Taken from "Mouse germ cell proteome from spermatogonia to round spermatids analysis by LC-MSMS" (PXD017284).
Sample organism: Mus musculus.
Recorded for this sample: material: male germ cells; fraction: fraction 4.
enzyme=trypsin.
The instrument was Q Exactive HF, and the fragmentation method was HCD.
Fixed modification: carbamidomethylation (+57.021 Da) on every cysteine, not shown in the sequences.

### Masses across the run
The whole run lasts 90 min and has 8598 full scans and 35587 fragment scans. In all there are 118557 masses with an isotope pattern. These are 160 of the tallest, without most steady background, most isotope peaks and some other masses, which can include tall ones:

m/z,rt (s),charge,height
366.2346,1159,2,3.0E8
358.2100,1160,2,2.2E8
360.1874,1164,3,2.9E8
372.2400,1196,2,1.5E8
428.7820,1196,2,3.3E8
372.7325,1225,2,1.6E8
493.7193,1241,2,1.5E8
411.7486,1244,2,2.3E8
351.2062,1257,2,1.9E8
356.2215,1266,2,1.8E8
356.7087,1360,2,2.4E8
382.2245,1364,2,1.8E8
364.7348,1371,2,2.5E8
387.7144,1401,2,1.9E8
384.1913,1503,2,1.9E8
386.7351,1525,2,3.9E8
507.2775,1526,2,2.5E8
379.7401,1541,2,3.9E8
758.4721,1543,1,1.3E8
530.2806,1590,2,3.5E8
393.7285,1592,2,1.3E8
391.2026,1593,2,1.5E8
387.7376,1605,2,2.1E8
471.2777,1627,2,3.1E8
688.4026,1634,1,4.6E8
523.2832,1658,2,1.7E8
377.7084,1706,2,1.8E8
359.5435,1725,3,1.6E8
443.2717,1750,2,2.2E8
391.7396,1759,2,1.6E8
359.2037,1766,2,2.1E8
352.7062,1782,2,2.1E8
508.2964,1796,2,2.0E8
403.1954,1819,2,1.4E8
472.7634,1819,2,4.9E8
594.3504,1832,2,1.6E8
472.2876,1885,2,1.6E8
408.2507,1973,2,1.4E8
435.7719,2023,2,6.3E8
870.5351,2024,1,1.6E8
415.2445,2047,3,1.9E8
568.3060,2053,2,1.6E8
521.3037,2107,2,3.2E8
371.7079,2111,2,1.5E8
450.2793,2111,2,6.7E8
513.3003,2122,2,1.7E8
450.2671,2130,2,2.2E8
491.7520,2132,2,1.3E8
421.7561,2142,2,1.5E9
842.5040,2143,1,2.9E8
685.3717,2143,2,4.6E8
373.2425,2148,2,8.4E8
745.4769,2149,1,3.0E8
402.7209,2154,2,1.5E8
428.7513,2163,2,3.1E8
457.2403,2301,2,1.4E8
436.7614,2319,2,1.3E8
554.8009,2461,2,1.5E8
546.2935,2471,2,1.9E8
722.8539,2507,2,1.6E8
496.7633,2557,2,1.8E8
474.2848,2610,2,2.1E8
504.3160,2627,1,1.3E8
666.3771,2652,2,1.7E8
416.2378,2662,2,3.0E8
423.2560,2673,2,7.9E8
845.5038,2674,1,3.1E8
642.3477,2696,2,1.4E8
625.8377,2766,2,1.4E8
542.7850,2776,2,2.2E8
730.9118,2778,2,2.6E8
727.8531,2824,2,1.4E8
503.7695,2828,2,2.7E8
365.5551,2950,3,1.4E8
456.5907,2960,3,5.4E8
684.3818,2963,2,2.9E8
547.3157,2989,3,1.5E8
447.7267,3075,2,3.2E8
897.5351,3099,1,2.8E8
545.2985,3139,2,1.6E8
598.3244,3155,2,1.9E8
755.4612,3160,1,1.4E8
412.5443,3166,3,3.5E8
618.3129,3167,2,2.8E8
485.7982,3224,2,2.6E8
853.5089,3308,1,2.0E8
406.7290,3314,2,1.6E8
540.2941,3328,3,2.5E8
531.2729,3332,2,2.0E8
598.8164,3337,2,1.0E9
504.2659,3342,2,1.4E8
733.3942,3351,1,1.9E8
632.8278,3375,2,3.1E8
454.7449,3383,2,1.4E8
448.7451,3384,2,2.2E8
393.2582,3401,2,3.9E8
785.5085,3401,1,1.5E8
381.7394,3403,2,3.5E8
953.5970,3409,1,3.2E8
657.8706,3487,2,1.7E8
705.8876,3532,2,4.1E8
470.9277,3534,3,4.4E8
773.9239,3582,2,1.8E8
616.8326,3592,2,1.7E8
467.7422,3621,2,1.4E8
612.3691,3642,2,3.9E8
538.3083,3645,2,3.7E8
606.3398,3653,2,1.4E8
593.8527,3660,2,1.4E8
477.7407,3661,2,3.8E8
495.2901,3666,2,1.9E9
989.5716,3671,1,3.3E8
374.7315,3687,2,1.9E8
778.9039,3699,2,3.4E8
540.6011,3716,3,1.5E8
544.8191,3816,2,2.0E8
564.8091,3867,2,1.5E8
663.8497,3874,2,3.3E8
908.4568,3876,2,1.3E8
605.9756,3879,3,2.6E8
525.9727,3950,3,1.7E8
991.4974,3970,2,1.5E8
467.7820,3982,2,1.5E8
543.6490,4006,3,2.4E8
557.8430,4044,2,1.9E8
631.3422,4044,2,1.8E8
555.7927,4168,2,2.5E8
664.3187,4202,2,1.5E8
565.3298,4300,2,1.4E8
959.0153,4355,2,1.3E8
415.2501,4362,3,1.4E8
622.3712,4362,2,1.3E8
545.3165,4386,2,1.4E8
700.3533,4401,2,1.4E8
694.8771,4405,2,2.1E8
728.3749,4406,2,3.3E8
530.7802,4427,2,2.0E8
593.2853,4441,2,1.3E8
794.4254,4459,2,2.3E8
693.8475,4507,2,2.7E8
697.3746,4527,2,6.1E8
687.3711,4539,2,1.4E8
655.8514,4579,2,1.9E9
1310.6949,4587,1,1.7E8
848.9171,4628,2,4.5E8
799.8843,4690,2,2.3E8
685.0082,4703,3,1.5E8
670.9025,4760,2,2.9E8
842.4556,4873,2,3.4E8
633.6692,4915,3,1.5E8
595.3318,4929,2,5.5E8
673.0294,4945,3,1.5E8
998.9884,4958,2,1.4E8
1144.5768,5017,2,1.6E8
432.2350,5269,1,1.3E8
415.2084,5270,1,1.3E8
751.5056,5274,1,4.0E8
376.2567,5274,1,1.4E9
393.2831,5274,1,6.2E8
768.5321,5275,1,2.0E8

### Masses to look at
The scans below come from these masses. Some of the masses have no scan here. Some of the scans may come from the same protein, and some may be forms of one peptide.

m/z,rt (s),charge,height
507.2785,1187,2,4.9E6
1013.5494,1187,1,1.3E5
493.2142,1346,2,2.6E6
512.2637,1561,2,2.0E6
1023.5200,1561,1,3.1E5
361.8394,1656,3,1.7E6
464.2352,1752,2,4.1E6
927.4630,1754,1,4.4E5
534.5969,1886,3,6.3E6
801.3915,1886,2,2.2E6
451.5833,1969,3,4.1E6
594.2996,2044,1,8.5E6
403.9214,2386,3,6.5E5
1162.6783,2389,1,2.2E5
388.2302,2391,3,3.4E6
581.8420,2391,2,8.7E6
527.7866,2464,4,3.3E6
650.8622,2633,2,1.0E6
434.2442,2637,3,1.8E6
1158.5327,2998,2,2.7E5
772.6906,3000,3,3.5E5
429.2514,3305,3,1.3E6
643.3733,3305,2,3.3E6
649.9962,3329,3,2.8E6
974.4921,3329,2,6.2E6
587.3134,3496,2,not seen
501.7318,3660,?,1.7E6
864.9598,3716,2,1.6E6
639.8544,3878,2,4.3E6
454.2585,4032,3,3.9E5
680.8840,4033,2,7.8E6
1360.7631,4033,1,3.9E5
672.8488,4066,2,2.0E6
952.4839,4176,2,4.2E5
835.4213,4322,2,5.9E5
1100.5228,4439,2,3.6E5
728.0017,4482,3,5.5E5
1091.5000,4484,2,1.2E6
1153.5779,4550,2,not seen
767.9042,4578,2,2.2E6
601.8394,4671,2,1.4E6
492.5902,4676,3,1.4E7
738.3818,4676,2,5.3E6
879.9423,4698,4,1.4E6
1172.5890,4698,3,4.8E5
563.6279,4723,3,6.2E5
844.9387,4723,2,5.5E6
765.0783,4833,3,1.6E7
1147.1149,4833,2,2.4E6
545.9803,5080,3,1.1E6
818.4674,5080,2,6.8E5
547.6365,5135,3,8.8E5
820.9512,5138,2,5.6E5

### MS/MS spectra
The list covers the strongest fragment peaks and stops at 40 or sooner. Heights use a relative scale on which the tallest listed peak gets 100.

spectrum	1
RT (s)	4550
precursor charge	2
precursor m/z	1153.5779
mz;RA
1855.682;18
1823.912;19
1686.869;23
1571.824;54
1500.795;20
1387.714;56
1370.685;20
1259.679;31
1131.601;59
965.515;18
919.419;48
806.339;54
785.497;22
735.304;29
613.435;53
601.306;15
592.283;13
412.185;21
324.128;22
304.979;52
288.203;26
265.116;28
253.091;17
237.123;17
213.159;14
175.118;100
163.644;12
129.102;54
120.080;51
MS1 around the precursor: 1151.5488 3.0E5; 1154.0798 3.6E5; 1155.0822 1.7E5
Explained peaks: {"y1 +R": 175.118, "y2 +L": 288.203, "y5 +IVL": 613.435, "y7 +GD": 785.497, "y10 +CSV": 1131.601, "y11 +Q": 1259.679, "y12 +Q": 1387.714, "y13 +L": 1500.795, "y14 +A": 1571.824, "y15 +D": 1686.869, "y16 +H": 1823.912, "b2 +TY": 265.116, "b3 +F": 412.185, "b6 +AHD": 735.304, "b7 +A": 806.339, "b8 +L": 919.419, "y12-17": 1370.685, "a2": 237.123, "internal IV": 213.159, "internal HD": 253.091, "internal AHD": 324.128, "F immonium": 120.080}
Proposed peptide: TYFAHDALQQCSVGDIVLLR - 0.99
Protein: Small ribosomal subunit protein uS17m (Mrps17, Q9CQE3)

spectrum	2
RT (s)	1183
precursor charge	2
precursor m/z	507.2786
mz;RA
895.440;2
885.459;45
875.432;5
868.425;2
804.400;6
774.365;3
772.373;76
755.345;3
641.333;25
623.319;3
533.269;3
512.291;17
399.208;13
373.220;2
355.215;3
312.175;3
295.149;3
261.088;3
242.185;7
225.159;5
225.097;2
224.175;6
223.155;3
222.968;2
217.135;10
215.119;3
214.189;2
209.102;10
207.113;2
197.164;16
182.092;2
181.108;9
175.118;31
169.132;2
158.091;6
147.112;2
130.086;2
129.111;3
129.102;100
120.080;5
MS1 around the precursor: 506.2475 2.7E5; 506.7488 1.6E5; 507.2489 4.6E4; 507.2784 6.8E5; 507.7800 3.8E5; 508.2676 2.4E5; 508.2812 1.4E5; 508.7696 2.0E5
Explained peaks: {"y1 +R": 175.118, "y2 +H": 312.175, "y3 +S": 399.208, "y4 +L": 512.291, "y5 +E": 641.333, "y6 +M": 772.373, "y7 +L": 885.459, "b2 +KL": 242.185, "y1-17": 158.091, "y2-17": 295.149, "y5-18": 623.319, "y6-17": 755.345, "y7-17": 868.425, "b2-18": 224.175, "b2-17": 225.159, "b3-18": 355.215, "a2": 214.189, "internal SH": 225.097, "internal ME": 261.088}
Proposed peptide: KLMELSHR - 0.99
Protein: Nuclear pore complex protein Nup54 (Nup54, Q8BTS4)

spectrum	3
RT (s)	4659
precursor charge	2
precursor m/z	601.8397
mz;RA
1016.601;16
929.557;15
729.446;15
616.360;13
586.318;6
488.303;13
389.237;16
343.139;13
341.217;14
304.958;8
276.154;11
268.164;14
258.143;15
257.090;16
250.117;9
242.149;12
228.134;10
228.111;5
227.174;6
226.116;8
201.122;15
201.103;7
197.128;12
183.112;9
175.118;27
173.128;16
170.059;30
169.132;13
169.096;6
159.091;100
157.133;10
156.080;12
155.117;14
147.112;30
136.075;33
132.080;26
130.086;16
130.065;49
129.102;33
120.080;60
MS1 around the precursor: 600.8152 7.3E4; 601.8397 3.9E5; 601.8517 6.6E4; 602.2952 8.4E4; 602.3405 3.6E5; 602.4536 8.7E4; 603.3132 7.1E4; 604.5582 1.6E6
Explained peaks: {"y1 +K": 147.112, "y2 +E": 276.154, "y3 +I": 389.237, "y4 +V": 488.303, "y5 +Q": 616.360, "y6 +L": 729.446, "y8 +SL": 929.557, "y9 +S": 1016.601, "y1-18": 129.102, "y1-17": 130.086, "y2-18": 258.143, "b3-18": 343.139, "internal LQV": 341.217, "W immonium": 159.091}
Proposed peptide: WSSLLQVIEK - 0.99
Protein: E3 ubiquitin-protein ligase listerin (Ltn1, Q6A009)

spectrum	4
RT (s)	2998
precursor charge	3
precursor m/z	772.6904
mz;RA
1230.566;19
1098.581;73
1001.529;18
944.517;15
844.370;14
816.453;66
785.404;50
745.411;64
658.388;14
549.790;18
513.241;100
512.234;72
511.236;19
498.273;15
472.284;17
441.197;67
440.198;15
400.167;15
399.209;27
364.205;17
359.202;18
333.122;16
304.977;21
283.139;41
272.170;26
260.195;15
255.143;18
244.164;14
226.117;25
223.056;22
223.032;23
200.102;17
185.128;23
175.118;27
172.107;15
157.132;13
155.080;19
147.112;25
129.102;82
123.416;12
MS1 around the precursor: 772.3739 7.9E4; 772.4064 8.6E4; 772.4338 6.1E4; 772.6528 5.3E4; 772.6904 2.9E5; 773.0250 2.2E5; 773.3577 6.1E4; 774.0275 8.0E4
Explained peaks: {"y1 +R": 175.118, "y2 +P": 272.170, "y3 +S": 359.202, "y4 +L": 472.284, "y6 +SV": 658.388, "y7 +S": 745.411, "y8 +A": 816.453, "y9 +Q": 944.517, "y10 +G": 1001.529, "y11 +P": 1098.581, "y11^2": 549.790, "b3 +MNS": 333.122, "y2-17": 255.143, "y7-18^2": 364.205, "internal PGQ": 283.139}
Proposed peptide: MNSPSQSSPGMNPGQASSVLSPR - 0.99
Protein: Nuclear receptor coactivator 2 (Ncoa2, Q61026)

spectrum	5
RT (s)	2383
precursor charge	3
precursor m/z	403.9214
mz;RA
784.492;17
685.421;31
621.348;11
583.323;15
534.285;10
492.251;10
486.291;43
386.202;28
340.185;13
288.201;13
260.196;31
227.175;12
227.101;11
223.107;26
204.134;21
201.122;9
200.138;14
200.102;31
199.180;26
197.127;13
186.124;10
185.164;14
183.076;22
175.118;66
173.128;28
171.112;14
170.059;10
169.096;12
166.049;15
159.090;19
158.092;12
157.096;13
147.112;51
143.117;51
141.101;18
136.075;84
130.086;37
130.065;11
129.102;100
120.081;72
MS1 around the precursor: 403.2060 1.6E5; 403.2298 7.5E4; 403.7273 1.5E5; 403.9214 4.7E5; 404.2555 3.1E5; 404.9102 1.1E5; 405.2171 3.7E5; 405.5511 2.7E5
Explained peaks: {"y1 +K": 147.112, "y2 +L": 260.196, "y4 +PE": 486.291, "y6 +AK": 685.421, "y7 +V": 784.492, "b2 +AQ": 200.102, "y1-18": 129.102, "y1-17": 130.086, "b2-17": 183.076, "internal PEL": 340.185}
Proposed peptide: AQILVAKPELK - 0.99
Protein: Chromobox protein homolog 2 (Cbx2, P30658)

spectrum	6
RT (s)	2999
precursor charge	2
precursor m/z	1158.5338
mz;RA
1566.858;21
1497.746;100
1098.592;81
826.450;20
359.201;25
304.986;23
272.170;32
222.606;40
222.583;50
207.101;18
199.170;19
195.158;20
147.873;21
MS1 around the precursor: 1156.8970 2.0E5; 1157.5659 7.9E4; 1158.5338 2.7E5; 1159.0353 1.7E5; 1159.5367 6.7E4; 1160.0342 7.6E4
Same neutral mass as scan 4, in a different charge state and at about the same time. Recurring here: that scan's y2, y3 and y11.
Explained peaks: {"y2 +PR": 272.170, "y3 +S": 359.201, "y11": 1098.592, "y15": 1497.746}
Proposed peptide: MNSPSQSSPGMNPGQASSVLSPR - 0.60
Protein: Nuclear receptor coactivator 2 (Ncoa2, Q61026), if the peptide is right

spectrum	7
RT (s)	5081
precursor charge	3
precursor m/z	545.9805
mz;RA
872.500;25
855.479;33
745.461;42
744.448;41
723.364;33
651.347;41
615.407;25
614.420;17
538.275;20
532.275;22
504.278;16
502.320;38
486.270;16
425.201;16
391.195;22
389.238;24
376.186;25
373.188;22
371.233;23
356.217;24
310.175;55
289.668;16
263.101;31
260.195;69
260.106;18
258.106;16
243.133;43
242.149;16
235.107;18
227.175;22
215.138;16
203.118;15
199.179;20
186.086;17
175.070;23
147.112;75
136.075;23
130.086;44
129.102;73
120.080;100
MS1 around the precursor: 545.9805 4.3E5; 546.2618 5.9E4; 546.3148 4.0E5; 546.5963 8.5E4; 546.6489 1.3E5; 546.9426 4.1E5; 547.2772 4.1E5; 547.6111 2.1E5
Explained peaks: {"y1 +K": 147.112, "y2 +L": 260.195, "y3 +E": 389.238, "y4 +L": 502.320, "y5 +I": 615.407, "y6 +E": 744.448, "y7 +Q": 872.500, "b3 +FKD": 391.195, "b5 +FL": 651.347, "y1-18": 129.102, "y1-17": 130.086, "y7-17": 855.479, "b3-18": 373.188, "internal LI-28": 199.179, "internal EI-28": 215.138, "internal LI": 227.175, "internal DF-28": 235.107, "internal IQ": 242.149, "internal EI": 243.133, "internal QE": 258.106, "internal DF": 263.101, "internal EIL": 356.217, "internal DFL": 376.186, "internal KDFL": 504.278, "F immonium": 120.080}
Proposed peptide: FKDFLIQEILELK - 0.98
Protein: NACHT, LRR and PYD domains-containing protein 4F (Nlrp4f, Q66X05)

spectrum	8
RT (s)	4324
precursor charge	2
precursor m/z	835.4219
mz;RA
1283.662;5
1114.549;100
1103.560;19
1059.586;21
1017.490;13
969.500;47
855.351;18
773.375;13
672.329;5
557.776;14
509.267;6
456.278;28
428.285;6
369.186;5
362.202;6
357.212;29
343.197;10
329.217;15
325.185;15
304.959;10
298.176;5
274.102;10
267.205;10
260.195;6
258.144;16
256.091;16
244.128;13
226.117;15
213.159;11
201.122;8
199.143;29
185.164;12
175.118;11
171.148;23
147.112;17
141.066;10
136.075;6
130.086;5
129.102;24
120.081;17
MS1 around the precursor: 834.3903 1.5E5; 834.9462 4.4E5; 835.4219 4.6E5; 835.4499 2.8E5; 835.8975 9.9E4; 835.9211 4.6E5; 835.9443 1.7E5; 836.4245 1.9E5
Explained peaks: {"y1 +K": 147.112, "y3 +SQ": 362.202, "y4 +F": 509.267, "y5 +Y": 672.329, "y6 +T": 773.375, "y8 +PV": 969.500, "y11 +SNL": 1283.662, "b3 +GTD": 274.102, "y1-18": 129.102, "y1-17": 130.086, "y2-17": 258.144, "b2-18": 141.066, "b3-18": 256.091, "internal PVT": 298.176, "internal NLP": 325.185, "F immonium": 120.081, "Y immonium": 136.075}
Proposed peptide: GTDLSNLPVTYFSQK - 0.99
Protein: Tigger transposable element-derived protein 2 (Tigd2, Q0VBL1)

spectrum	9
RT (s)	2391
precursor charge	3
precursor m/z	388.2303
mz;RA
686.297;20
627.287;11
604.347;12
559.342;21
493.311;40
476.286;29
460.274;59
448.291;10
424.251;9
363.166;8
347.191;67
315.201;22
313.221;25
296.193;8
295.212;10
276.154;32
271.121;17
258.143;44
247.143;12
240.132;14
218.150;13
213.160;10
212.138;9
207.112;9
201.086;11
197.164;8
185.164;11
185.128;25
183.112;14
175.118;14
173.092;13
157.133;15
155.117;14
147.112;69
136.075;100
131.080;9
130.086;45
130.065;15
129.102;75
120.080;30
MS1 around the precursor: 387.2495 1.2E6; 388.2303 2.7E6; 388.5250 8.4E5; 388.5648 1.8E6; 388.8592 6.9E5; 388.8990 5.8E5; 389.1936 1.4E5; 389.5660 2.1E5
Explained peaks: {"y1 +K": 147.112, "y2 +E": 276.154, "y3 +A": 347.191, "y4 +L": 460.274, "y5 +V": 559.342, "b3 +KLA": 313.221, "b4 +Y": 476.286, "b5 +Q": 604.347, "y1-18": 129.102, "y1-17": 130.086, "y2-18": 258.143, "b3-18": 295.212, "b3-17": 296.193, "a4": 448.291, "internal LA-28": 157.133, "internal AE-28": 173.092, "internal LA": 185.128, "internal VL-28": 185.164, "internal AE": 201.086, "internal VL": 213.160, "internal AYQ": 363.166, "Y immonium": 136.075}
Proposed peptide: KLAYQVLAEK - 0.99
Protein: Non-SMC condensin I complex, subunit G (Ncapg, E9PWG6)

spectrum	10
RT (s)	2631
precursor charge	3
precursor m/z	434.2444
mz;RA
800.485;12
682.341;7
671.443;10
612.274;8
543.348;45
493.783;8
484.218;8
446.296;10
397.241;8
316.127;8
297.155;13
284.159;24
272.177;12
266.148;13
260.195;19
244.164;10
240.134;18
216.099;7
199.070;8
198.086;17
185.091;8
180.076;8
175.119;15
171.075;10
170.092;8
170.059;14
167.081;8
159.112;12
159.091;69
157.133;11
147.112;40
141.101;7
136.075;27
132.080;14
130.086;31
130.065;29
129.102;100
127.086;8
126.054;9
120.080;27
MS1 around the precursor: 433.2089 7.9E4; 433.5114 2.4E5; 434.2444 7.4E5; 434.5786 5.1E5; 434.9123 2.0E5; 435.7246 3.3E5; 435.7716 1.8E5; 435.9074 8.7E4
Explained peaks: {"y1 +K": 147.112, "y2 +L": 260.195, "y4 +SV": 446.296, "y5 +P": 543.348, "y5^2": 272.177, "y6 +K": 671.443, "y7 +E": 800.485, "y8^2 +W": 493.783, "b2 +QS": 216.099, "y1-18": 129.102, "y1-17": 130.086, "b2-18": 198.086, "b2-17": 199.070, "b3-18": 297.155, "b4-17": 484.218, "b5-18": 612.274, "internal PS-18": 167.081, "internal PS": 185.091, "internal PSV-18": 266.148, "internal PSV": 284.159, "internal WE": 316.127, "internal PSVL": 397.241, "W immonium": 159.091}
Proposed peptide: QSVWEKPSVLK - 0.99
Protein: Pre-mRNA-processing factor 40 homolog B (Prpf40b, Q80W14)

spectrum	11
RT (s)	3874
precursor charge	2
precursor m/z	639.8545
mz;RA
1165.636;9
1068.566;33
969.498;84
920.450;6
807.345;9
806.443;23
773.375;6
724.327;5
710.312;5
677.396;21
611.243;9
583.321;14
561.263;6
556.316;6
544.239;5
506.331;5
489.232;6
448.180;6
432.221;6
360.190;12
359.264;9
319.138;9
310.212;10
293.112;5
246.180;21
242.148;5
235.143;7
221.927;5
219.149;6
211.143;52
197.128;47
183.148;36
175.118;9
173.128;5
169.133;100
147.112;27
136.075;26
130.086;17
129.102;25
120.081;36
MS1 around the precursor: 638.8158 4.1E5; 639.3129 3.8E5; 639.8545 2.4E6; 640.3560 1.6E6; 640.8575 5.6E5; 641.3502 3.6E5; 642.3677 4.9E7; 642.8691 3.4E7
Explained peaks: {"y1 +K": 147.112, "y2 +V": 246.180, "y3 +I": 359.264, "y4 +F": 506.331, "y6 +GN": 677.396, "y7 +E": 806.443, "y8 +Y": 969.498, "y9 +V": 1068.566, "b2 +LP": 211.143, "b3 +V": 310.212, "b7": 773.375, "b8 +F": 920.450, "y1-18": 129.102, "y1-17": 130.086, "a2": 183.148, "internal PV-28": 169.133, "internal PV": 197.128, "internal YE": 293.112, "internal GNF": 319.138, "internal PVY": 360.190, "internal GNFI": 432.221, "internal EGNF": 448.180, "internal PVYE": 489.232, "F immonium": 120.081, "Y immonium": 136.075}
Proposed peptide: LPVYEGNFIVK - 0.99
Protein: Lysosomal alpha-mannosidase (Man2b1, O09159)

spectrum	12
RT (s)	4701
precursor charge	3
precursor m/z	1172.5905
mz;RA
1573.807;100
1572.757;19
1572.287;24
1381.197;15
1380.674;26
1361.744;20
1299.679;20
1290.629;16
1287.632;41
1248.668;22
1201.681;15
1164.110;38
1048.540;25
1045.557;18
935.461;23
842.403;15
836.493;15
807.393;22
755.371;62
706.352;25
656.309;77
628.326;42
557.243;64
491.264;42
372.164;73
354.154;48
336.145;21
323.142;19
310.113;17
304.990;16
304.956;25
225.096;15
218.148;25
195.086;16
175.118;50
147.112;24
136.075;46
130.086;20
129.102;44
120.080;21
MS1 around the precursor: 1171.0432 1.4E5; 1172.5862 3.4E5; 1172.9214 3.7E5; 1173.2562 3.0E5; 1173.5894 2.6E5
Explained peaks: {"y1 +K": 147.112, "y2 +A": 218.148, "y4 +CL": 491.264, "y7 +GSA": 706.352, "y8 +T": 807.393, "y9 +Q": 935.461, "y10 +L": 1048.540, "y12 +SL": 1248.668, "y13 +L": 1361.744, "y15 +PD": 1573.807, "y23^2": 1287.632, "y25^2 +SV": 1380.674, "y29^2": 1572.287, "b3 +FSH": 372.164, "b5 +GQ": 557.243, "b6 +V": 656.309, "b7 +V": 755.371, "b8 +S": 842.403, "b23^2": 1290.629, "y1-18": 129.102, "y1-17": 130.086, "b3-18": 354.154, "internal HG": 195.086, "internal SH": 225.096, "internal HGQ": 323.142, "F immonium": 120.080}
Proposed peptide: FSHGQVVSVDELRPFQDPDLSLLQTGSACLAK picked at isotope +1 - 0.99
Protein: Zinc finger CCCH-type with G patch domain-containing protein (Zgpat, Q8VDM1)

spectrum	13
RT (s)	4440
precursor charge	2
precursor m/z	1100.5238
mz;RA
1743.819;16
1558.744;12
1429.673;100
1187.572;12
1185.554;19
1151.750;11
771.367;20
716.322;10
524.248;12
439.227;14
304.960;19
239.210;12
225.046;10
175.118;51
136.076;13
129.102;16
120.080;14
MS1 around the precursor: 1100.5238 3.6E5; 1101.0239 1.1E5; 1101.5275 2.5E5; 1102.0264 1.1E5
Explained peaks: {"y1 +R": 175.118, "y4 +SFD": 524.248, "y12": 1429.673, "y14 +WQ": 1743.819, "b6": 771.367, "b4-18": 439.227, "F immonium": 120.080, "Y immonium": 136.076}
Proposed peptide: KAQEWQPVYSMSQLSFDR - 0.60
Protein: Tyrosine-protein kinase JAK1 (Jak1, P52332), if the peptide is right

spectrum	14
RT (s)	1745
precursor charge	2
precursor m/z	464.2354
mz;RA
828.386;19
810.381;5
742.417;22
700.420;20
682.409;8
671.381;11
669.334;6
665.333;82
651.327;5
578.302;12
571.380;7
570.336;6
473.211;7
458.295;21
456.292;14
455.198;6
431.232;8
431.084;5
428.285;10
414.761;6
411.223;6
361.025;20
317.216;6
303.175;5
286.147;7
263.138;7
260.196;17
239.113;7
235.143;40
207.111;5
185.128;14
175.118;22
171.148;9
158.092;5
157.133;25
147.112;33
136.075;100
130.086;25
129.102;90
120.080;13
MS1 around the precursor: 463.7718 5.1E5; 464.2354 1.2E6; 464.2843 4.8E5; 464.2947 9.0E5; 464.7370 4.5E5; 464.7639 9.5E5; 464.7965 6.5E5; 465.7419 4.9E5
Explained peaks: {"y1 +R": 175.118, "y2 +Q": 303.175, "y3 +Q": 431.232, "y4 +F": 578.302, "y5 +S": 665.333, "b2 +VY": 263.138, "y1-17": 158.092, "y2-17": 286.147, "y6-18": 810.381, "a2": 235.143, "F immonium": 120.080, "Y immonium": 136.075}
Proposed peptide: VYSFQQR - 0.99
Protein: Origin recognition complex subunit 2 (Orc2, Q60862)
Probable second peptide in the scan: ALATNPALR [z=2] - b2 185.128, y4 456.292, y5 570.336, y6 671.381, y7 742.417

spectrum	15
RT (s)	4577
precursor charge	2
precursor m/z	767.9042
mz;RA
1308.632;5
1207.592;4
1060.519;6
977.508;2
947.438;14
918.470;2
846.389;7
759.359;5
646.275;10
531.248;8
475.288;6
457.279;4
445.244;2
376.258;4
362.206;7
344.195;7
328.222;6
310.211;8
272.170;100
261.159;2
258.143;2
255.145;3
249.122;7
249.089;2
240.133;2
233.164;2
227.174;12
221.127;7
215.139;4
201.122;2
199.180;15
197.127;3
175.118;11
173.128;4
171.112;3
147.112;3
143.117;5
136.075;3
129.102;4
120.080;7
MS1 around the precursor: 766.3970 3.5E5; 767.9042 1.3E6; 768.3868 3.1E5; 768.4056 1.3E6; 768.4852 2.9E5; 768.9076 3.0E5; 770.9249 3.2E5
Explained peaks: {"y1 +R": 175.118, "y2 +P": 272.170, "y5 +GSD": 531.248, "y6 +N(+0.98)": 646.275, "y7 +I": 759.359, "y8 +S": 846.389, "y9 +T": 947.438, "y10 +L": 1060.519, "y11 +F": 1207.592, "y12 +T": 1308.632, "b2 +IL": 227.174, "b3 +T": 328.222, "b4 +F": 475.288, "y2-17": 255.145, "b3-18": 310.211, "b4-18": 457.279, "a2": 199.180, "internal SI-28": 173.128, "internal LT-18": 197.127, "internal SI": 201.122, "internal LT": 215.139, "internal TF-28": 221.127, "internal FL-28": 233.164, "internal TF": 249.122, "internal FL": 261.159, "internal LTF-18": 344.195, "internal LTF": 362.206, "F immonium": 120.080}
Proposed peptide: ILTFLTSIN(+0.98)GSDPR - 0.99
Protein: MAGE family member A10 (Magea10, A2AMW4)

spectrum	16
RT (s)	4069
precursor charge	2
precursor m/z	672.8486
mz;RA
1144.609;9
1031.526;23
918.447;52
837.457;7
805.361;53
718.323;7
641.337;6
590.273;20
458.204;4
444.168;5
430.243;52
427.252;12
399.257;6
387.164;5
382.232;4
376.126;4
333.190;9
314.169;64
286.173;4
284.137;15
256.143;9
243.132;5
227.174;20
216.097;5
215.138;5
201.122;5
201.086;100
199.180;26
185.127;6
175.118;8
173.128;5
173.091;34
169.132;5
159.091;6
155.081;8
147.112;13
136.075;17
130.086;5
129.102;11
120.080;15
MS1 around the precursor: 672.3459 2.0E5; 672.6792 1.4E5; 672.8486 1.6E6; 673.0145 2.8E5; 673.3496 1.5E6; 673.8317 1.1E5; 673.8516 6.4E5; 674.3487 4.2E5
Explained peaks: {"y1 +K": 147.112, "y2 +W": 333.190, "y3 +P": 430.243, "y4 +C": 590.273, "y5 +Q": 718.323, "y6 +S": 805.361, "y7 +L": 918.447, "y8 +L": 1031.526, "y9 +L": 1144.609, "b2 +AE": 201.086, "b3 +L": 314.169, "b4 +L": 427.252, "y1-18": 129.102, "y1-17": 130.086, "a2": 173.091, "a3": 286.173, "a4": 399.257, "internal LS-28": 173.128, "internal LL-28": 199.180, "internal LS": 201.122, "internal EL-28": 215.138, "internal SQ": 216.097, "internal LL": 227.174, "internal EL": 243.132, "internal PW-28": 256.143, "internal PW": 284.137, "internal SQC": 376.126, "internal CPW": 444.168, "W immonium": 159.091}
Proposed peptide: AELLLSQCPWK - 0.99
Protein: Pre-mRNA-processing factor 40 homolog B (Prpf40b, Q80W14)

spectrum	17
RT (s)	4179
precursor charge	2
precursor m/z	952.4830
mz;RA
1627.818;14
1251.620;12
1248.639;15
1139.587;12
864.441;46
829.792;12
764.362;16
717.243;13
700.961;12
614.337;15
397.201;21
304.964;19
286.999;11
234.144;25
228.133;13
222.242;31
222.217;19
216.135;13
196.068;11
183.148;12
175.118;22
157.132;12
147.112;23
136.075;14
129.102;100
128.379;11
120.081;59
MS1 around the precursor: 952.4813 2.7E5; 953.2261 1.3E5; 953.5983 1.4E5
Explained peaks: {"y1 +K": 147.112, "y2 +S": 234.144, "y3 +Y": 397.201, "y7": 864.441, "y9 +FK": 1139.587, "y13": 1627.818, "b6": 764.362, "y1-18": 129.102, "y2-18": 216.135, "F immonium": 120.081, "Y immonium": 136.075}
Proposed peptide: KFMDELFKPQELYSK picked at isotope +1 - 0.90
Protein: Protein OSCP1 (Oscp1, Q8BHW2)

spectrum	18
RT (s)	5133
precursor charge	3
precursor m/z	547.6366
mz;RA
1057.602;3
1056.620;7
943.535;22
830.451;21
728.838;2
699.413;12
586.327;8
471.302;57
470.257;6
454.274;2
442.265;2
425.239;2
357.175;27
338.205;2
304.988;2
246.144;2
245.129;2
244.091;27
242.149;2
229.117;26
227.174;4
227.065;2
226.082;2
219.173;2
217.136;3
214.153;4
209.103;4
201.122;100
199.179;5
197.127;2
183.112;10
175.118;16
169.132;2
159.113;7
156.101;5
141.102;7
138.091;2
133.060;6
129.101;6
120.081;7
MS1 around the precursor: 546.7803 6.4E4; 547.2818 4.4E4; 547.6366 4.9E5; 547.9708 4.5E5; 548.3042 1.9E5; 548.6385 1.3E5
Explained peaks: {"y1 +R": 175.118, "y4 +PAK": 471.302, "y5 +D": 586.327, "y6 +L": 699.413, "y7 +M": 830.451, "y8 +L": 943.535, "y9 +I": 1056.620, "b2 +DL": 229.117, "y4-17": 454.274, "a2": 201.122, "internal LL-28": 199.179, "internal QI-28": 214.153, "internal LM-28": 217.136, "internal LL": 227.174, "internal QI": 242.149, "internal DQ": 244.091, "internal LM": 245.129, "internal LDQ": 357.175, "internal LLDQ": 470.257}
Proposed peptide: DLLDQILMLDPAKR - 0.99
Protein: Serine/threonine-protein kinase PRP4 homolog (Prp4k, Q61136)

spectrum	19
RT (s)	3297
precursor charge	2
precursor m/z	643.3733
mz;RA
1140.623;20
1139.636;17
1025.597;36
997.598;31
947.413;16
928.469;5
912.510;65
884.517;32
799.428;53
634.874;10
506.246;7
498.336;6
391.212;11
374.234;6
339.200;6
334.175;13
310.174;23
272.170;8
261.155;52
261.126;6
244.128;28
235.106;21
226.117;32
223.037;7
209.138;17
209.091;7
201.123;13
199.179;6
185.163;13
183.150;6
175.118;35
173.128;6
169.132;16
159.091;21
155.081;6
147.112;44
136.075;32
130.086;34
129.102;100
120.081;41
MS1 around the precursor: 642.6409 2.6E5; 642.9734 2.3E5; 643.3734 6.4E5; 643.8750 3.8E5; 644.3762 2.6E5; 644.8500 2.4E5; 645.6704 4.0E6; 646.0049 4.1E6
Explained peaks: {"y1 +K": 147.112, "y2 +N": 261.155, "y3 +L": 374.234, "b7": 799.428, "b8 +L": 912.510, "b9 +L": 1025.597, "b10 +N": 1139.636, "y1-18": 129.102, "y1-17": 130.086, "y2-17": 244.128, "b7-18^2": 391.212, "a8": 884.517, "a9": 997.598}
Proposed peptide: RIEELTGLLNK - 0.90
Protein: Liprin-beta-2 (Ppfibp2, O35711)

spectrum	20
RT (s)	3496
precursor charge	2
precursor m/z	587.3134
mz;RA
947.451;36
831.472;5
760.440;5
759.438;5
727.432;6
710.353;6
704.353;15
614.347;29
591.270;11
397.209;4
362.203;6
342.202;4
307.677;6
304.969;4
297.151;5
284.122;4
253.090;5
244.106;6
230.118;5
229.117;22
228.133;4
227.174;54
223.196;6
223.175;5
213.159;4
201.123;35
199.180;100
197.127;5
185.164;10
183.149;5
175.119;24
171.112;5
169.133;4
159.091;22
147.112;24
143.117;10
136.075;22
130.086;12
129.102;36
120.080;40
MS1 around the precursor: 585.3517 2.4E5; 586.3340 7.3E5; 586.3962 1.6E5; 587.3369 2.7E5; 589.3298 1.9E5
Explained peaks: {"y1 +K": 147.112, "y3 +SQ": 362.203, "y5 +ND": 591.270, "y6 +L": 704.353, "y8 +GW": 947.451, "b2 +LI": 227.174, "y1-18": 129.102, "y1-17": 130.086, "a2": 199.180, "internal IG-28": 143.117, "internal IG": 171.112, "internal LN": 228.133, "internal GW": 244.106, "W immonium": 159.091}
Proposed peptide: LIGWLNDSQK - 0.99
Protein: E3 ubiquitin-protein ligase listerin (Ltn1, Q6A009)

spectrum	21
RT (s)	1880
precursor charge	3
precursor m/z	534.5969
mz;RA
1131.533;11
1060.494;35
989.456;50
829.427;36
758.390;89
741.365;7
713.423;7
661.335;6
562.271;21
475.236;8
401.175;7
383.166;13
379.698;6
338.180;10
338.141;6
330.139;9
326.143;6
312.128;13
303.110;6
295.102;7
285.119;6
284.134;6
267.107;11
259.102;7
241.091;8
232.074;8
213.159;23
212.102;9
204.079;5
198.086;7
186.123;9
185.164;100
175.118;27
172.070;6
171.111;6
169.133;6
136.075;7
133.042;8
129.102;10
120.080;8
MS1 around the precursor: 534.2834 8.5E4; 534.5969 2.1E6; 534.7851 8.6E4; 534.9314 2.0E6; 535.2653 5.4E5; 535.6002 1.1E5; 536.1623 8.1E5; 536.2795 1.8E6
Explained peaks: {"y1 +R": 175.118, "y2 +Y": 338.180, "y3 +H": 475.236, "y4 +S": 562.271, "y5 +V": 661.335, "y6 +P": 758.390, "y6^2": 379.698, "y7 +A": 829.427, "y8 +C": 989.456, "y9 +A": 1060.494, "y10 +A": 1131.533, "b2 +VL": 213.159, "y6-17": 741.365, "a2": 185.164, "internal LG": 171.111, "internal GGG": 172.070, "internal AC-28": 204.079, "internal AC": 232.074, "internal GGGS": 259.102, "internal AAC": 303.110, "C(cam) immonium": 133.042, "Y immonium": 136.075}
Proposed peptide: VLGGGSAACAPVSHYR - 0.99
Protein: Phosphorylated adapter RNA export protein (Phax, Q9JJT9)

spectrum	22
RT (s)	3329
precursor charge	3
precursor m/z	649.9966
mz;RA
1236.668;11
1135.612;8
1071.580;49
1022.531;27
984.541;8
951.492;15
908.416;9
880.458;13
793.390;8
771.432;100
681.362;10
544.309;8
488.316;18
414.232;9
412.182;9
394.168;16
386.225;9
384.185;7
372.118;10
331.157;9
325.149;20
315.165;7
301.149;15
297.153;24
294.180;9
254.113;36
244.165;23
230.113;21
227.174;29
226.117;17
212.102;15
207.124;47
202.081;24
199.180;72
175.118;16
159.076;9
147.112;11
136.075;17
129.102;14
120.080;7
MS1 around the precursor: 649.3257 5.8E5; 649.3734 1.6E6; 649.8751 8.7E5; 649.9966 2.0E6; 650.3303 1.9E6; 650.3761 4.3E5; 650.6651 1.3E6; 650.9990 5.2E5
Explained peaks: {"y1 +K": 147.112, "y2 +P": 244.165, "y6": 544.309, "y7 +H": 681.362, "y9 +AQ": 880.458, "y10 +A": 951.492, "y11 +A": 1022.531, "y12 +I": 1135.612, "y13 +T": 1236.668, "b3 +(-17.03)-QAA": 254.113, "b4 +A": 325.149, "b5 +S": 412.182, "y1-18": 129.102, "b5-18": 394.168, "a3": 226.117, "a4": 297.153, "a5": 384.185, "internal AAS-18": 212.102, "internal AAS": 230.113, "internal ATQ": 301.149, "internal TQT": 331.157, "internal QTIA": 414.232}
Proposed peptide: (-17.03)-QAAASATQTIAAAQHAASAPK - 0.99
Protein: Talin-1 (Tln1, P26039)

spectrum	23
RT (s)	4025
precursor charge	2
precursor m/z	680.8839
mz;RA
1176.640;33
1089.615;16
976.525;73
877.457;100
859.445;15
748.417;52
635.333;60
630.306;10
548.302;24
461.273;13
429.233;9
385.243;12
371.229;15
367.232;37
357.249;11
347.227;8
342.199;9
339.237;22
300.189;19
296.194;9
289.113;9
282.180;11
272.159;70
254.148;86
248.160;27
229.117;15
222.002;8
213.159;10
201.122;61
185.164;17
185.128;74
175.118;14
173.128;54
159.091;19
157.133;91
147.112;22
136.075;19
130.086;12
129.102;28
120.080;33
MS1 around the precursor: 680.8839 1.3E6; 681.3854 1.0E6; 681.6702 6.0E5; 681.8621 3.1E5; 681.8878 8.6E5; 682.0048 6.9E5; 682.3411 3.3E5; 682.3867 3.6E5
Explained peaks: {"y1 +K": 147.112, "y2 +T": 248.160, "y3 +V": 347.227, "y4 +N": 461.273, "y5 +S": 548.302, "y6 +S": 635.333, "y7 +L": 748.417, "y8 +E": 877.457, "y9 +V": 976.525, "y10 +L": 1089.615, "y11 +S": 1176.640, "b2 +AL": 185.128, "b3 +S": 272.159, "b4 +L": 385.243, "y1-18": 129.102, "y1-17": 130.086, "y8-18": 859.445, "b3-18": 254.148, "b4-18": 367.232, "a2": 157.133, "a4": 357.249, "internal LS-28": 173.128, "internal LV-28": 185.164, "internal LS": 201.122, "internal LV": 213.159, "internal VE": 229.117, "internal SLV-18": 282.180, "internal SSN": 289.113, "internal SLV": 300.189, "internal LVE": 342.199, "internal SLVE": 429.233}
Proposed peptide: ALSLVELSSNVTK - 0.99
Protein: Non-SMC condensin I complex, subunit G (Ncapg, E9PWG6)

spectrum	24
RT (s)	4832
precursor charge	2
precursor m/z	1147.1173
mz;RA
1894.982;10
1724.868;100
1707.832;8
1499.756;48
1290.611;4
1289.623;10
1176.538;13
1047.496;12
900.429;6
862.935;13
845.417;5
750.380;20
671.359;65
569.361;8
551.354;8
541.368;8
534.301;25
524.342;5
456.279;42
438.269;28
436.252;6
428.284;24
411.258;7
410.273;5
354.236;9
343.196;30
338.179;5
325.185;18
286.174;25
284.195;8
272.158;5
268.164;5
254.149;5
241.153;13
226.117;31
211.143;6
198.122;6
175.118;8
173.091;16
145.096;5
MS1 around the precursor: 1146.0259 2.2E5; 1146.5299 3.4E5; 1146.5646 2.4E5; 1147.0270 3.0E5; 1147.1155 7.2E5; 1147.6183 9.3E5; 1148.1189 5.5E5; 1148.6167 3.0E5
Explained peaks: {"y1 +R": 175.118, "y2 +Y": 338.179, "y4 +PV": 534.301, "y5 +H": 671.359, "y7 +ND": 900.429, "y8 +F": 1047.496, "y9 +E": 1176.538, "y10 +L": 1289.623, "y12 +PL": 1499.756, "y12^2": 750.380, "y14 +PQ": 1724.868, "y14^2": 862.935, "y16 +GL": 1894.982, "b2 +TA": 173.091, "b3 +I": 286.174, "b5 +LG": 456.279, "b6 +L": 569.361, "y14-17": 1707.832, "b3-18": 268.164, "b5-18": 438.269, "b6-18": 551.354, "a2": 145.096, "a5": 428.284, "a6": 541.368, "internal PQ-28": 198.122, "internal LP": 211.143, "internal PQ": 226.117, "internal ILG": 284.195, "internal LPQP": 436.252}
Proposed peptide: TAILGLPQPLLEFNDHPVYR - 0.99
Protein: Exportin-5 (Xpo5, Q924C1)

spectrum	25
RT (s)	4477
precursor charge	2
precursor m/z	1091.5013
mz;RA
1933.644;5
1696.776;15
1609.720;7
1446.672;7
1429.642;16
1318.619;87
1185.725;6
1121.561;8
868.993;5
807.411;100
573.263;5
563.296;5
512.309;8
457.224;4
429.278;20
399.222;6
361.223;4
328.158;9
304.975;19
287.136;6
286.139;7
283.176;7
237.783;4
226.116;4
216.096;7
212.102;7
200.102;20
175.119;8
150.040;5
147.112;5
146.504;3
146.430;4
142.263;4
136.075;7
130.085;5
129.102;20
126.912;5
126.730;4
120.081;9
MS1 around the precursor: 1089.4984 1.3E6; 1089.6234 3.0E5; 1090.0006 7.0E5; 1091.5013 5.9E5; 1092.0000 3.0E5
Explained peaks: {"y1 +R": 175.119, "y3 +VS": 361.223, "y5 +AM": 563.296, "y7 +PF": 807.411, "y12": 1318.619, "y13 +Q": 1446.672, "y14 +Y": 1609.720, "y15 +S": 1696.776, "b2 +AQ": 200.102, "b3 +Q": 328.158, "b6 +SAS": 573.263, "y13-17": 1429.642, "internal QS": 216.096, "internal QP": 226.116, "F immonium": 120.081, "Y immonium": 136.075}
Proposed peptide: AQQSASYQPMPADPFAMVSR - 0.99
Protein: Angiomotin (Amot, Q8VHG2)

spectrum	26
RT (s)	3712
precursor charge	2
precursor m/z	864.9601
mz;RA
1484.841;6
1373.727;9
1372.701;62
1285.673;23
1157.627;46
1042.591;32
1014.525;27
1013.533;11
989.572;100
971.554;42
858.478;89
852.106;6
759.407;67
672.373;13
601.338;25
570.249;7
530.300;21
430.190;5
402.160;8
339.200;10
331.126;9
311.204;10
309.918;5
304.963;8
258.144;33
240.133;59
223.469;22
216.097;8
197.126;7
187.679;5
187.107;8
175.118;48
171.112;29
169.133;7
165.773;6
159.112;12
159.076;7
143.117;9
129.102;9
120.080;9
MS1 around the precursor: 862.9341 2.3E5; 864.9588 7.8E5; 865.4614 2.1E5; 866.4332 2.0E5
Explained peaks: {"y1 +R": 175.118, "y5": 530.300, "y6 +A": 601.338, "y7 +A": 672.373, "y8 +S": 759.407, "y9 +V": 858.478, "y10 +I": 971.554, "y11 +A": 1042.591, "y12 +N(+0.98)": 1157.627, "y13 +Q": 1285.673, "y14 +S": 1372.701, "b2 +VA": 171.112, "b3 +S": 258.144, "b3-18": 240.133, "b4-18": 339.200, "a2": 143.117, "internal AS": 159.076, "internal SV-28": 159.112, "internal SV": 187.107, "internal SQ": 216.097, "internal SQN(+0.98)A": 402.160, "internal VSQN(+0.98)": 430.190}
Proposed peptide: VASVSQN(+0.98)AIVSAAGNIAR - 0.99
Protein: Nuclear pore complex protein Nup155 (Nup155, Q99P88)

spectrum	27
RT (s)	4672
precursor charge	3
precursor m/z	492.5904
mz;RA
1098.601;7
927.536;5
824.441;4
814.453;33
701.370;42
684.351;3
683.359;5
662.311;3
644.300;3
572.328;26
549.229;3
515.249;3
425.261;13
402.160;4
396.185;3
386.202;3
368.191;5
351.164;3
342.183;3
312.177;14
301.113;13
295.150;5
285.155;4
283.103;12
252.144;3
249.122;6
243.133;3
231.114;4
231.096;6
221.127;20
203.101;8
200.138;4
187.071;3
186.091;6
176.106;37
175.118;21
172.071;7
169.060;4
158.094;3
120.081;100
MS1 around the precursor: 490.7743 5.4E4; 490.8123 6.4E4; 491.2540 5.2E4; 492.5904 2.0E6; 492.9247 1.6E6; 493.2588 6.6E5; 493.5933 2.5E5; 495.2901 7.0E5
Explained peaks: {"y1 +R": 175.118, "y2 +H": 312.177, "y3 +L": 425.261, "y4 +F": 572.328, "y5 +E": 701.370, "y6 +L": 814.453, "y7 +I": 927.536, "y9 +GN": 1098.601, "b2 +FT": 249.122, "b5 +EGN": 549.229, "b6 +I": 662.311, "y1-17": 158.094, "y2-17": 295.150, "y5-18": 683.359, "y5-18^2": 342.183, "b2-18": 231.114, "b6-18": 644.300, "a2": 221.127, "internal EG-18": 169.060, "internal GN": 172.071, "internal EG": 187.071, "internal TE-28": 203.101, "internal TE": 231.096, "internal LE": 243.133, "internal EGN-18": 283.103, "internal GNI": 285.155, "internal EGN": 301.113, "internal TEGN": 402.160, "F immonium": 120.081}
Proposed peptide: FTEGNILEFLHR - 0.99
Protein: Non-SMC condensin I complex, subunit G (Ncapg, E9PWG6)

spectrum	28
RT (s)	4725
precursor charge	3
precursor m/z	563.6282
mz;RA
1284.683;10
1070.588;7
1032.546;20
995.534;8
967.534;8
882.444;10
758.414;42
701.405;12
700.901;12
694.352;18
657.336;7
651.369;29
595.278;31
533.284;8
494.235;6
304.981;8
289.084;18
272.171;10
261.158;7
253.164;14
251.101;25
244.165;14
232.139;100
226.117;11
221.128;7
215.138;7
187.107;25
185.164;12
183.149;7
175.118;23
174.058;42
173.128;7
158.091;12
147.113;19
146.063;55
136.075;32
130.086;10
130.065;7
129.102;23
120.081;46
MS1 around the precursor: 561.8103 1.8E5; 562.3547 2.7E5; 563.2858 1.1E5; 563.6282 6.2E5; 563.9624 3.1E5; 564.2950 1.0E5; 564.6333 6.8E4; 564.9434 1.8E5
Explained peaks: {"y1 +R": 175.118, "y2 +G": 232.139, "y4 +FD": 494.235, "y5 +T": 595.278, "y6 +V": 694.352, "y9 +PQI": 1032.546, "y11^2 +LR": 651.369, "y12^2 +V": 700.901, "y13^2 +D": 758.414, "b1 +(+42.01)-M": 174.058, "b2 +D": 289.084, "b5 +VLR": 657.336, "b7 +PQ": 882.444, "b8 +I": 995.534, "y1-17": 158.091, "a1": 146.063, "a8": 967.534, "internal PQ": 226.117, "F immonium": 120.081, "y12^2+i": 701.405}
Proposed peptide: (+42.01)-MDVLRPQIVTFDGR - 0.99
Protein: Activating signal cointegrator 1 complex subunit 1 (Ascc1, Q9D8Z1)

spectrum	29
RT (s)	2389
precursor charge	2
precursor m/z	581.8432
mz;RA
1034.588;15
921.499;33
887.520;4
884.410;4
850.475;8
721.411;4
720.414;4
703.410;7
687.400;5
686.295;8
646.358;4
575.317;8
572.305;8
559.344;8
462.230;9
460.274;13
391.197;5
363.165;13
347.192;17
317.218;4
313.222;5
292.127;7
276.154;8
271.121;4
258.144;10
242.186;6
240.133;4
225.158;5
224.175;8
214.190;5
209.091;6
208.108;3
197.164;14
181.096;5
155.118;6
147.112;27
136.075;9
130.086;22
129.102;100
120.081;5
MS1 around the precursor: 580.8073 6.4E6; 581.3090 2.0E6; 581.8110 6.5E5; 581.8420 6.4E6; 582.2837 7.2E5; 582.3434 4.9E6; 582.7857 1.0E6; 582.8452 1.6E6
The same neutral mass as scan 9, at another charge and at about the same time. Recurring here: that scan's b3, y1, y2, y3, y4 and y5.
Explained peaks: {"y1 +K": 147.112, "y2 +E": 276.154, "y3 +A": 347.192, "y4 +L": 460.274, "y5 +V": 559.344, "y6 +Q": 687.400, "y8 +AY": 921.499, "y9 +L": 1034.588, "b2 +KL": 242.186, "b3 +A": 313.222, "b6 +YQV": 703.410, "y1-18": 129.102, "y1-17": 130.086, "y2-18": 258.144, "b2-18": 224.175, "b2-17": 225.158, "a2": 214.190, "internal YQ": 292.127, "internal AYQ": 363.165, "internal YQV": 391.197, "internal AYQV": 462.230, "Y immonium": 136.075}
Proposed peptide: KLAYQVLAEK - 0.99
Protein: Non-SMC condensin I complex, subunit G (Ncapg, E9PWG6)

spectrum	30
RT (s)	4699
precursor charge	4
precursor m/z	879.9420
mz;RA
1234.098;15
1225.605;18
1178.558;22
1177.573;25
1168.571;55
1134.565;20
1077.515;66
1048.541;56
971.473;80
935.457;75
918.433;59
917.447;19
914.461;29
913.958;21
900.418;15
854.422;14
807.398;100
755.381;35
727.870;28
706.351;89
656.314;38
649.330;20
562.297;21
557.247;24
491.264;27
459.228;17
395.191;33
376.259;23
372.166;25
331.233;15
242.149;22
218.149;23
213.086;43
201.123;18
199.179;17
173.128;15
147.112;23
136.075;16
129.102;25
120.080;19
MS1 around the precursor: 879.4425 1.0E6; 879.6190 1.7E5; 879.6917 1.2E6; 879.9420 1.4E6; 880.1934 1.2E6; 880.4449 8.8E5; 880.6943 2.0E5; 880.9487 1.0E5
Explained peaks: {"y1 +K": 147.112, "y2 +A": 218.149, "y3 +L": 331.233, "y4 +C": 491.264, "y5 +A": 562.297, "y6 +S": 649.330, "y7 +G": 706.351, "y8 +T": 807.398, "y9 +Q": 935.457, "y10 +L": 1048.541, "b3 +FSH": 372.166, "b5 +GQ": 557.247, "b6 +V": 656.314, "b7 +V": 755.381, "b13^2": 727.870, "b16^2 +PFQ": 913.958, "b17^2 +D": 971.473, "b19^2 +PD": 1077.515, "b21^2 +LS": 1177.573, "y1-18": 129.102, "y2-17": 201.123, "y9-18": 917.447, "y9-17": 918.433, "y9-18^2": 459.228, "b21-18^2": 1168.571, "b22-17^2": 1225.605, "internal DP": 213.086, "internal LQ": 242.149, "F immonium": 120.080, "b16^2+i": 914.461}
Proposed peptide: FSHGQVVSVDELRPFQDPDLSLLQTGSACLAK picked at isotope +2 - 0.99
Protein: Zinc finger CCCH-type with G patch domain-containing protein (Zgpat, Q8VDM1)

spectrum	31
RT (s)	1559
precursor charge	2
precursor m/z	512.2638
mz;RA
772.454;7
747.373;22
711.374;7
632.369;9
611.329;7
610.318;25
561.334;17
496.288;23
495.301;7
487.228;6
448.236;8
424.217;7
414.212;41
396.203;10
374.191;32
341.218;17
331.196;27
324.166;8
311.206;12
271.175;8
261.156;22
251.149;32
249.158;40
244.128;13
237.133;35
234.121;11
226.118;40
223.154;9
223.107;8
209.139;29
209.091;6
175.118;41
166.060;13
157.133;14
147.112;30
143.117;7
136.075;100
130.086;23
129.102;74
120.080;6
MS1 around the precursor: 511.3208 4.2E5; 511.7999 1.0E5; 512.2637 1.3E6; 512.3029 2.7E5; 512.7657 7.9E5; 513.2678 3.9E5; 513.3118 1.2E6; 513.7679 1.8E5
Explained peaks: {"y1 +K": 147.112, "y2 +N": 261.156, "y3 +Y": 424.217, "y5 +VS": 610.318, "y6 +H": 747.373, "y6^2": 374.191, "b3 +YLH": 414.212, "y1-18": 129.102, "y1-17": 130.086, "y2-17": 244.128, "b3-18": 396.203, "a2": 249.158, "internal HV-28": 209.139, "internal LH-28": 223.154, "internal HV": 237.133, "internal LH": 251.149, "internal HVS": 324.166, "internal HVSY": 487.228, "Y immonium": 136.075}
Proposed peptide: YLHVSYNK - 0.99
Protein: NACHT, LRR and PYD domains-containing protein 4F (Nlrp4f, Q66X05)

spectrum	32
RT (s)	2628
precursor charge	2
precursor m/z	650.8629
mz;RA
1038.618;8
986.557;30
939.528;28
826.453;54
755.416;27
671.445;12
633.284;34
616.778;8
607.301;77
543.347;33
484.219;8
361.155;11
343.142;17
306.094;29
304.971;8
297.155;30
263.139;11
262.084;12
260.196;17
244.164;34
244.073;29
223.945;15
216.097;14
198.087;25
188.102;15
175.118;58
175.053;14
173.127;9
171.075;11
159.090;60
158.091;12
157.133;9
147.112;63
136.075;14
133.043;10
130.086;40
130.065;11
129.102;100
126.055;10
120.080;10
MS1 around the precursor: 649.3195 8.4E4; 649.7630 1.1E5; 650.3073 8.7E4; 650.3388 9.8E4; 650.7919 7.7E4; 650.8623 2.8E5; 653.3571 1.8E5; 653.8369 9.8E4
Same neutral mass as scan 10, in a different charge state and at about the same time. Shared peaks include that scan's b2, y1, y2, y5 and y6.
Explained peaks: {"y1 +K": 147.112, "y2 +L": 260.196, "y5 +PSV": 543.347, "y6 +K": 671.445, "y8 +WE": 986.557, "b2 +QS": 216.097, "y1-18": 129.102, "y1-17": 130.086, "b2-18": 198.087, "b3-18": 297.155, "b4-17": 484.219, "a2": 188.102, "W immonium": 159.090}
Proposed peptide: QSVWEKPSVLK - 0.99
Protein: Pre-mRNA-processing factor 40 homolog B (Prpf40b, Q80W14)

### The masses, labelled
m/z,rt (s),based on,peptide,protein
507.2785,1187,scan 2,KLMELSHR,Nup54
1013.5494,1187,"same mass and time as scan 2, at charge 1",KLMELSHR,Nup54
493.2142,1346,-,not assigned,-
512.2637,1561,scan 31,YLHVSYNK,Nlrp4f
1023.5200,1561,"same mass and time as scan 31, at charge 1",YLHVSYNK,Nlrp4f
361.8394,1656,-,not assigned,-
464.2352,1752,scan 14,VYSFQQR,Orc2
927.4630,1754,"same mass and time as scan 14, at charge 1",VYSFQQR,Orc2
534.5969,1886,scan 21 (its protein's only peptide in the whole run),VLGGGSAACAPVSHYR,Phax (rests on one peptide)
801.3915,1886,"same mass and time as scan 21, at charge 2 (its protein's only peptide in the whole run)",VLGGGSAACAPVSHYR,Phax (rests on one peptide)
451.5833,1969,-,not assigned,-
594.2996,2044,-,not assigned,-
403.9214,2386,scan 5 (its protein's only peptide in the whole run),AQILVAKPELK,Cbx2 (rests on one peptide)
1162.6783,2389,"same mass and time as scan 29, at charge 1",KLAYQVLAEK,Ncapg
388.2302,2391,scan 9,KLAYQVLAEK,Ncapg
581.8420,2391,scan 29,KLAYQVLAEK,Ncapg
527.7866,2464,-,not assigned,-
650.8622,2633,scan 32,QSVWEKPSVLK,Prpf40b
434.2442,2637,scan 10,QSVWEKPSVLK,Prpf40b
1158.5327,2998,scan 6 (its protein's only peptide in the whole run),MNSPSQSSPGMNPGQASSVLSPR (uncertain),"Ncoa2, if the peptide is right (rests on one peptide)"
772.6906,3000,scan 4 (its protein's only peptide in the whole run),MNSPSQSSPGMNPGQASSVLSPR,Ncoa2 (rests on one peptide)
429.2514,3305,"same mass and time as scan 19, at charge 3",RIEELTGLLNK,Ppfibp2
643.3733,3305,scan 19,RIEELTGLLNK,Ppfibp2
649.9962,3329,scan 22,(-17.03)-QAAASATQTIAAAQHAASAPK,Tln1
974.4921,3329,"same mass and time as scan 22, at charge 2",(-17.03)-QAAASATQTIAAAQHAASAPK,Tln1
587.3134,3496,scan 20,LIGWLNDSQK,Ltn1
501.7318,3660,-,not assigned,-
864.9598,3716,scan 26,VASVSQN(+0.98)AIVSAAGNIAR,Nup155
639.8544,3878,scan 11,LPVYEGNFIVK,Man2b1
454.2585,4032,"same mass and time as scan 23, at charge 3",ALSLVELSSNVTK,Ncapg
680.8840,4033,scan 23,ALSLVELSSNVTK,Ncapg
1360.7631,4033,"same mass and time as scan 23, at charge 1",ALSLVELSSNVTK,Ncapg
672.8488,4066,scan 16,AELLLSQCPWK,Prpf40b
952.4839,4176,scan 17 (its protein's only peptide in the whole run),KFMDELFKPQELYSK picked at isotope +1,Oscp1 (rests on one peptide)
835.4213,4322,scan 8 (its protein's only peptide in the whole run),GTDLSNLPVTYFSQK,Tigd2 (rests on one peptide)
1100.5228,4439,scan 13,KAQEWQPVYSMSQLSFDR (uncertain),"Jak1, if the peptide is right"
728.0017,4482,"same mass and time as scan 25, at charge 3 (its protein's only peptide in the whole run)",AQQSASYQPMPADPFAMVSR,Amot (rests on one peptide)
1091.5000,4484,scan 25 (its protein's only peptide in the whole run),AQQSASYQPMPADPFAMVSR,Amot (rests on one peptide)
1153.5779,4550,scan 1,TYFAHDALQQCSVGDIVLLR,Mrps17
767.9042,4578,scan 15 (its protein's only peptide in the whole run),ILTFLTSIN(+0.98)GSDPR,Magea10 (rests on one peptide)
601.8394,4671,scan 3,WSSLLQVIEK,Ltn1
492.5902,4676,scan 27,FTEGNILEFLHR,Ncapg
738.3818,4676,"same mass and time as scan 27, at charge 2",FTEGNILEFLHR,Ncapg
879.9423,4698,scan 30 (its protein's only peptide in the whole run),FSHGQVVSVDELRPFQDPDLSLLQTGSACLAK picked at isotope +2,Zgpat (rests on one peptide)
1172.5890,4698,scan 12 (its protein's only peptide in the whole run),FSHGQVVSVDELRPFQDPDLSLLQTGSACLAK picked at isotope +1,Zgpat (rests on one peptide)
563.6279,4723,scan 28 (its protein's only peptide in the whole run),(+42.01)-MDVLRPQIVTFDGR,Ascc1 (rests on one peptide)
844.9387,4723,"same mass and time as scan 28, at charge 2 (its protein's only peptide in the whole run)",(+42.01)-MDVLRPQIVTFDGR,Ascc1 (rests on one peptide)
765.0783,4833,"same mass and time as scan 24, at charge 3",TAILGLPQPLLEFNDHPVYR,Xpo5
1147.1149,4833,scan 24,TAILGLPQPLLEFNDHPVYR,Xpo5
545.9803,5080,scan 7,FKDFLIQEILELK,Nlrp4f
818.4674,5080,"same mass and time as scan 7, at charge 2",FKDFLIQEILELK,Nlrp4f
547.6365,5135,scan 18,DLLDQILMLDPAKR,Prp4k
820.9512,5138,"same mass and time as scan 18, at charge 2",DLLDQILMLDPAKR,Prp4k

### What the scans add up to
- Scans 3 and 20: 2 peptides of E3 ubiquitin-protein ligase listerin (Ltn1, Q6A009). These scans cover residues 666-675 and 712-721 of its 1767 residues.
- Scans 7 and 31: 2 peptides of NACHT, LRR and PYD domains-containing protein 4F (Nlrp4f, Q66X05). These scans cover residues 25-37 and 817-824 of its 959 residues.
- Scans 9, 23, 27 and 29: 3 peptides of Non-SMC condensin I complex, subunit G (Ncapg, E9PWG6). These scans cover residues 226-235, 276-287 and 851-863 of its 1004 residues.
- Scans 10, 16 and 32: 2 peptides of Pre-mRNA-processing factor 40 homolog B (Prpf40b, Q80W14). These scans cover residues 117-127 and 130-140 of its 870 residues.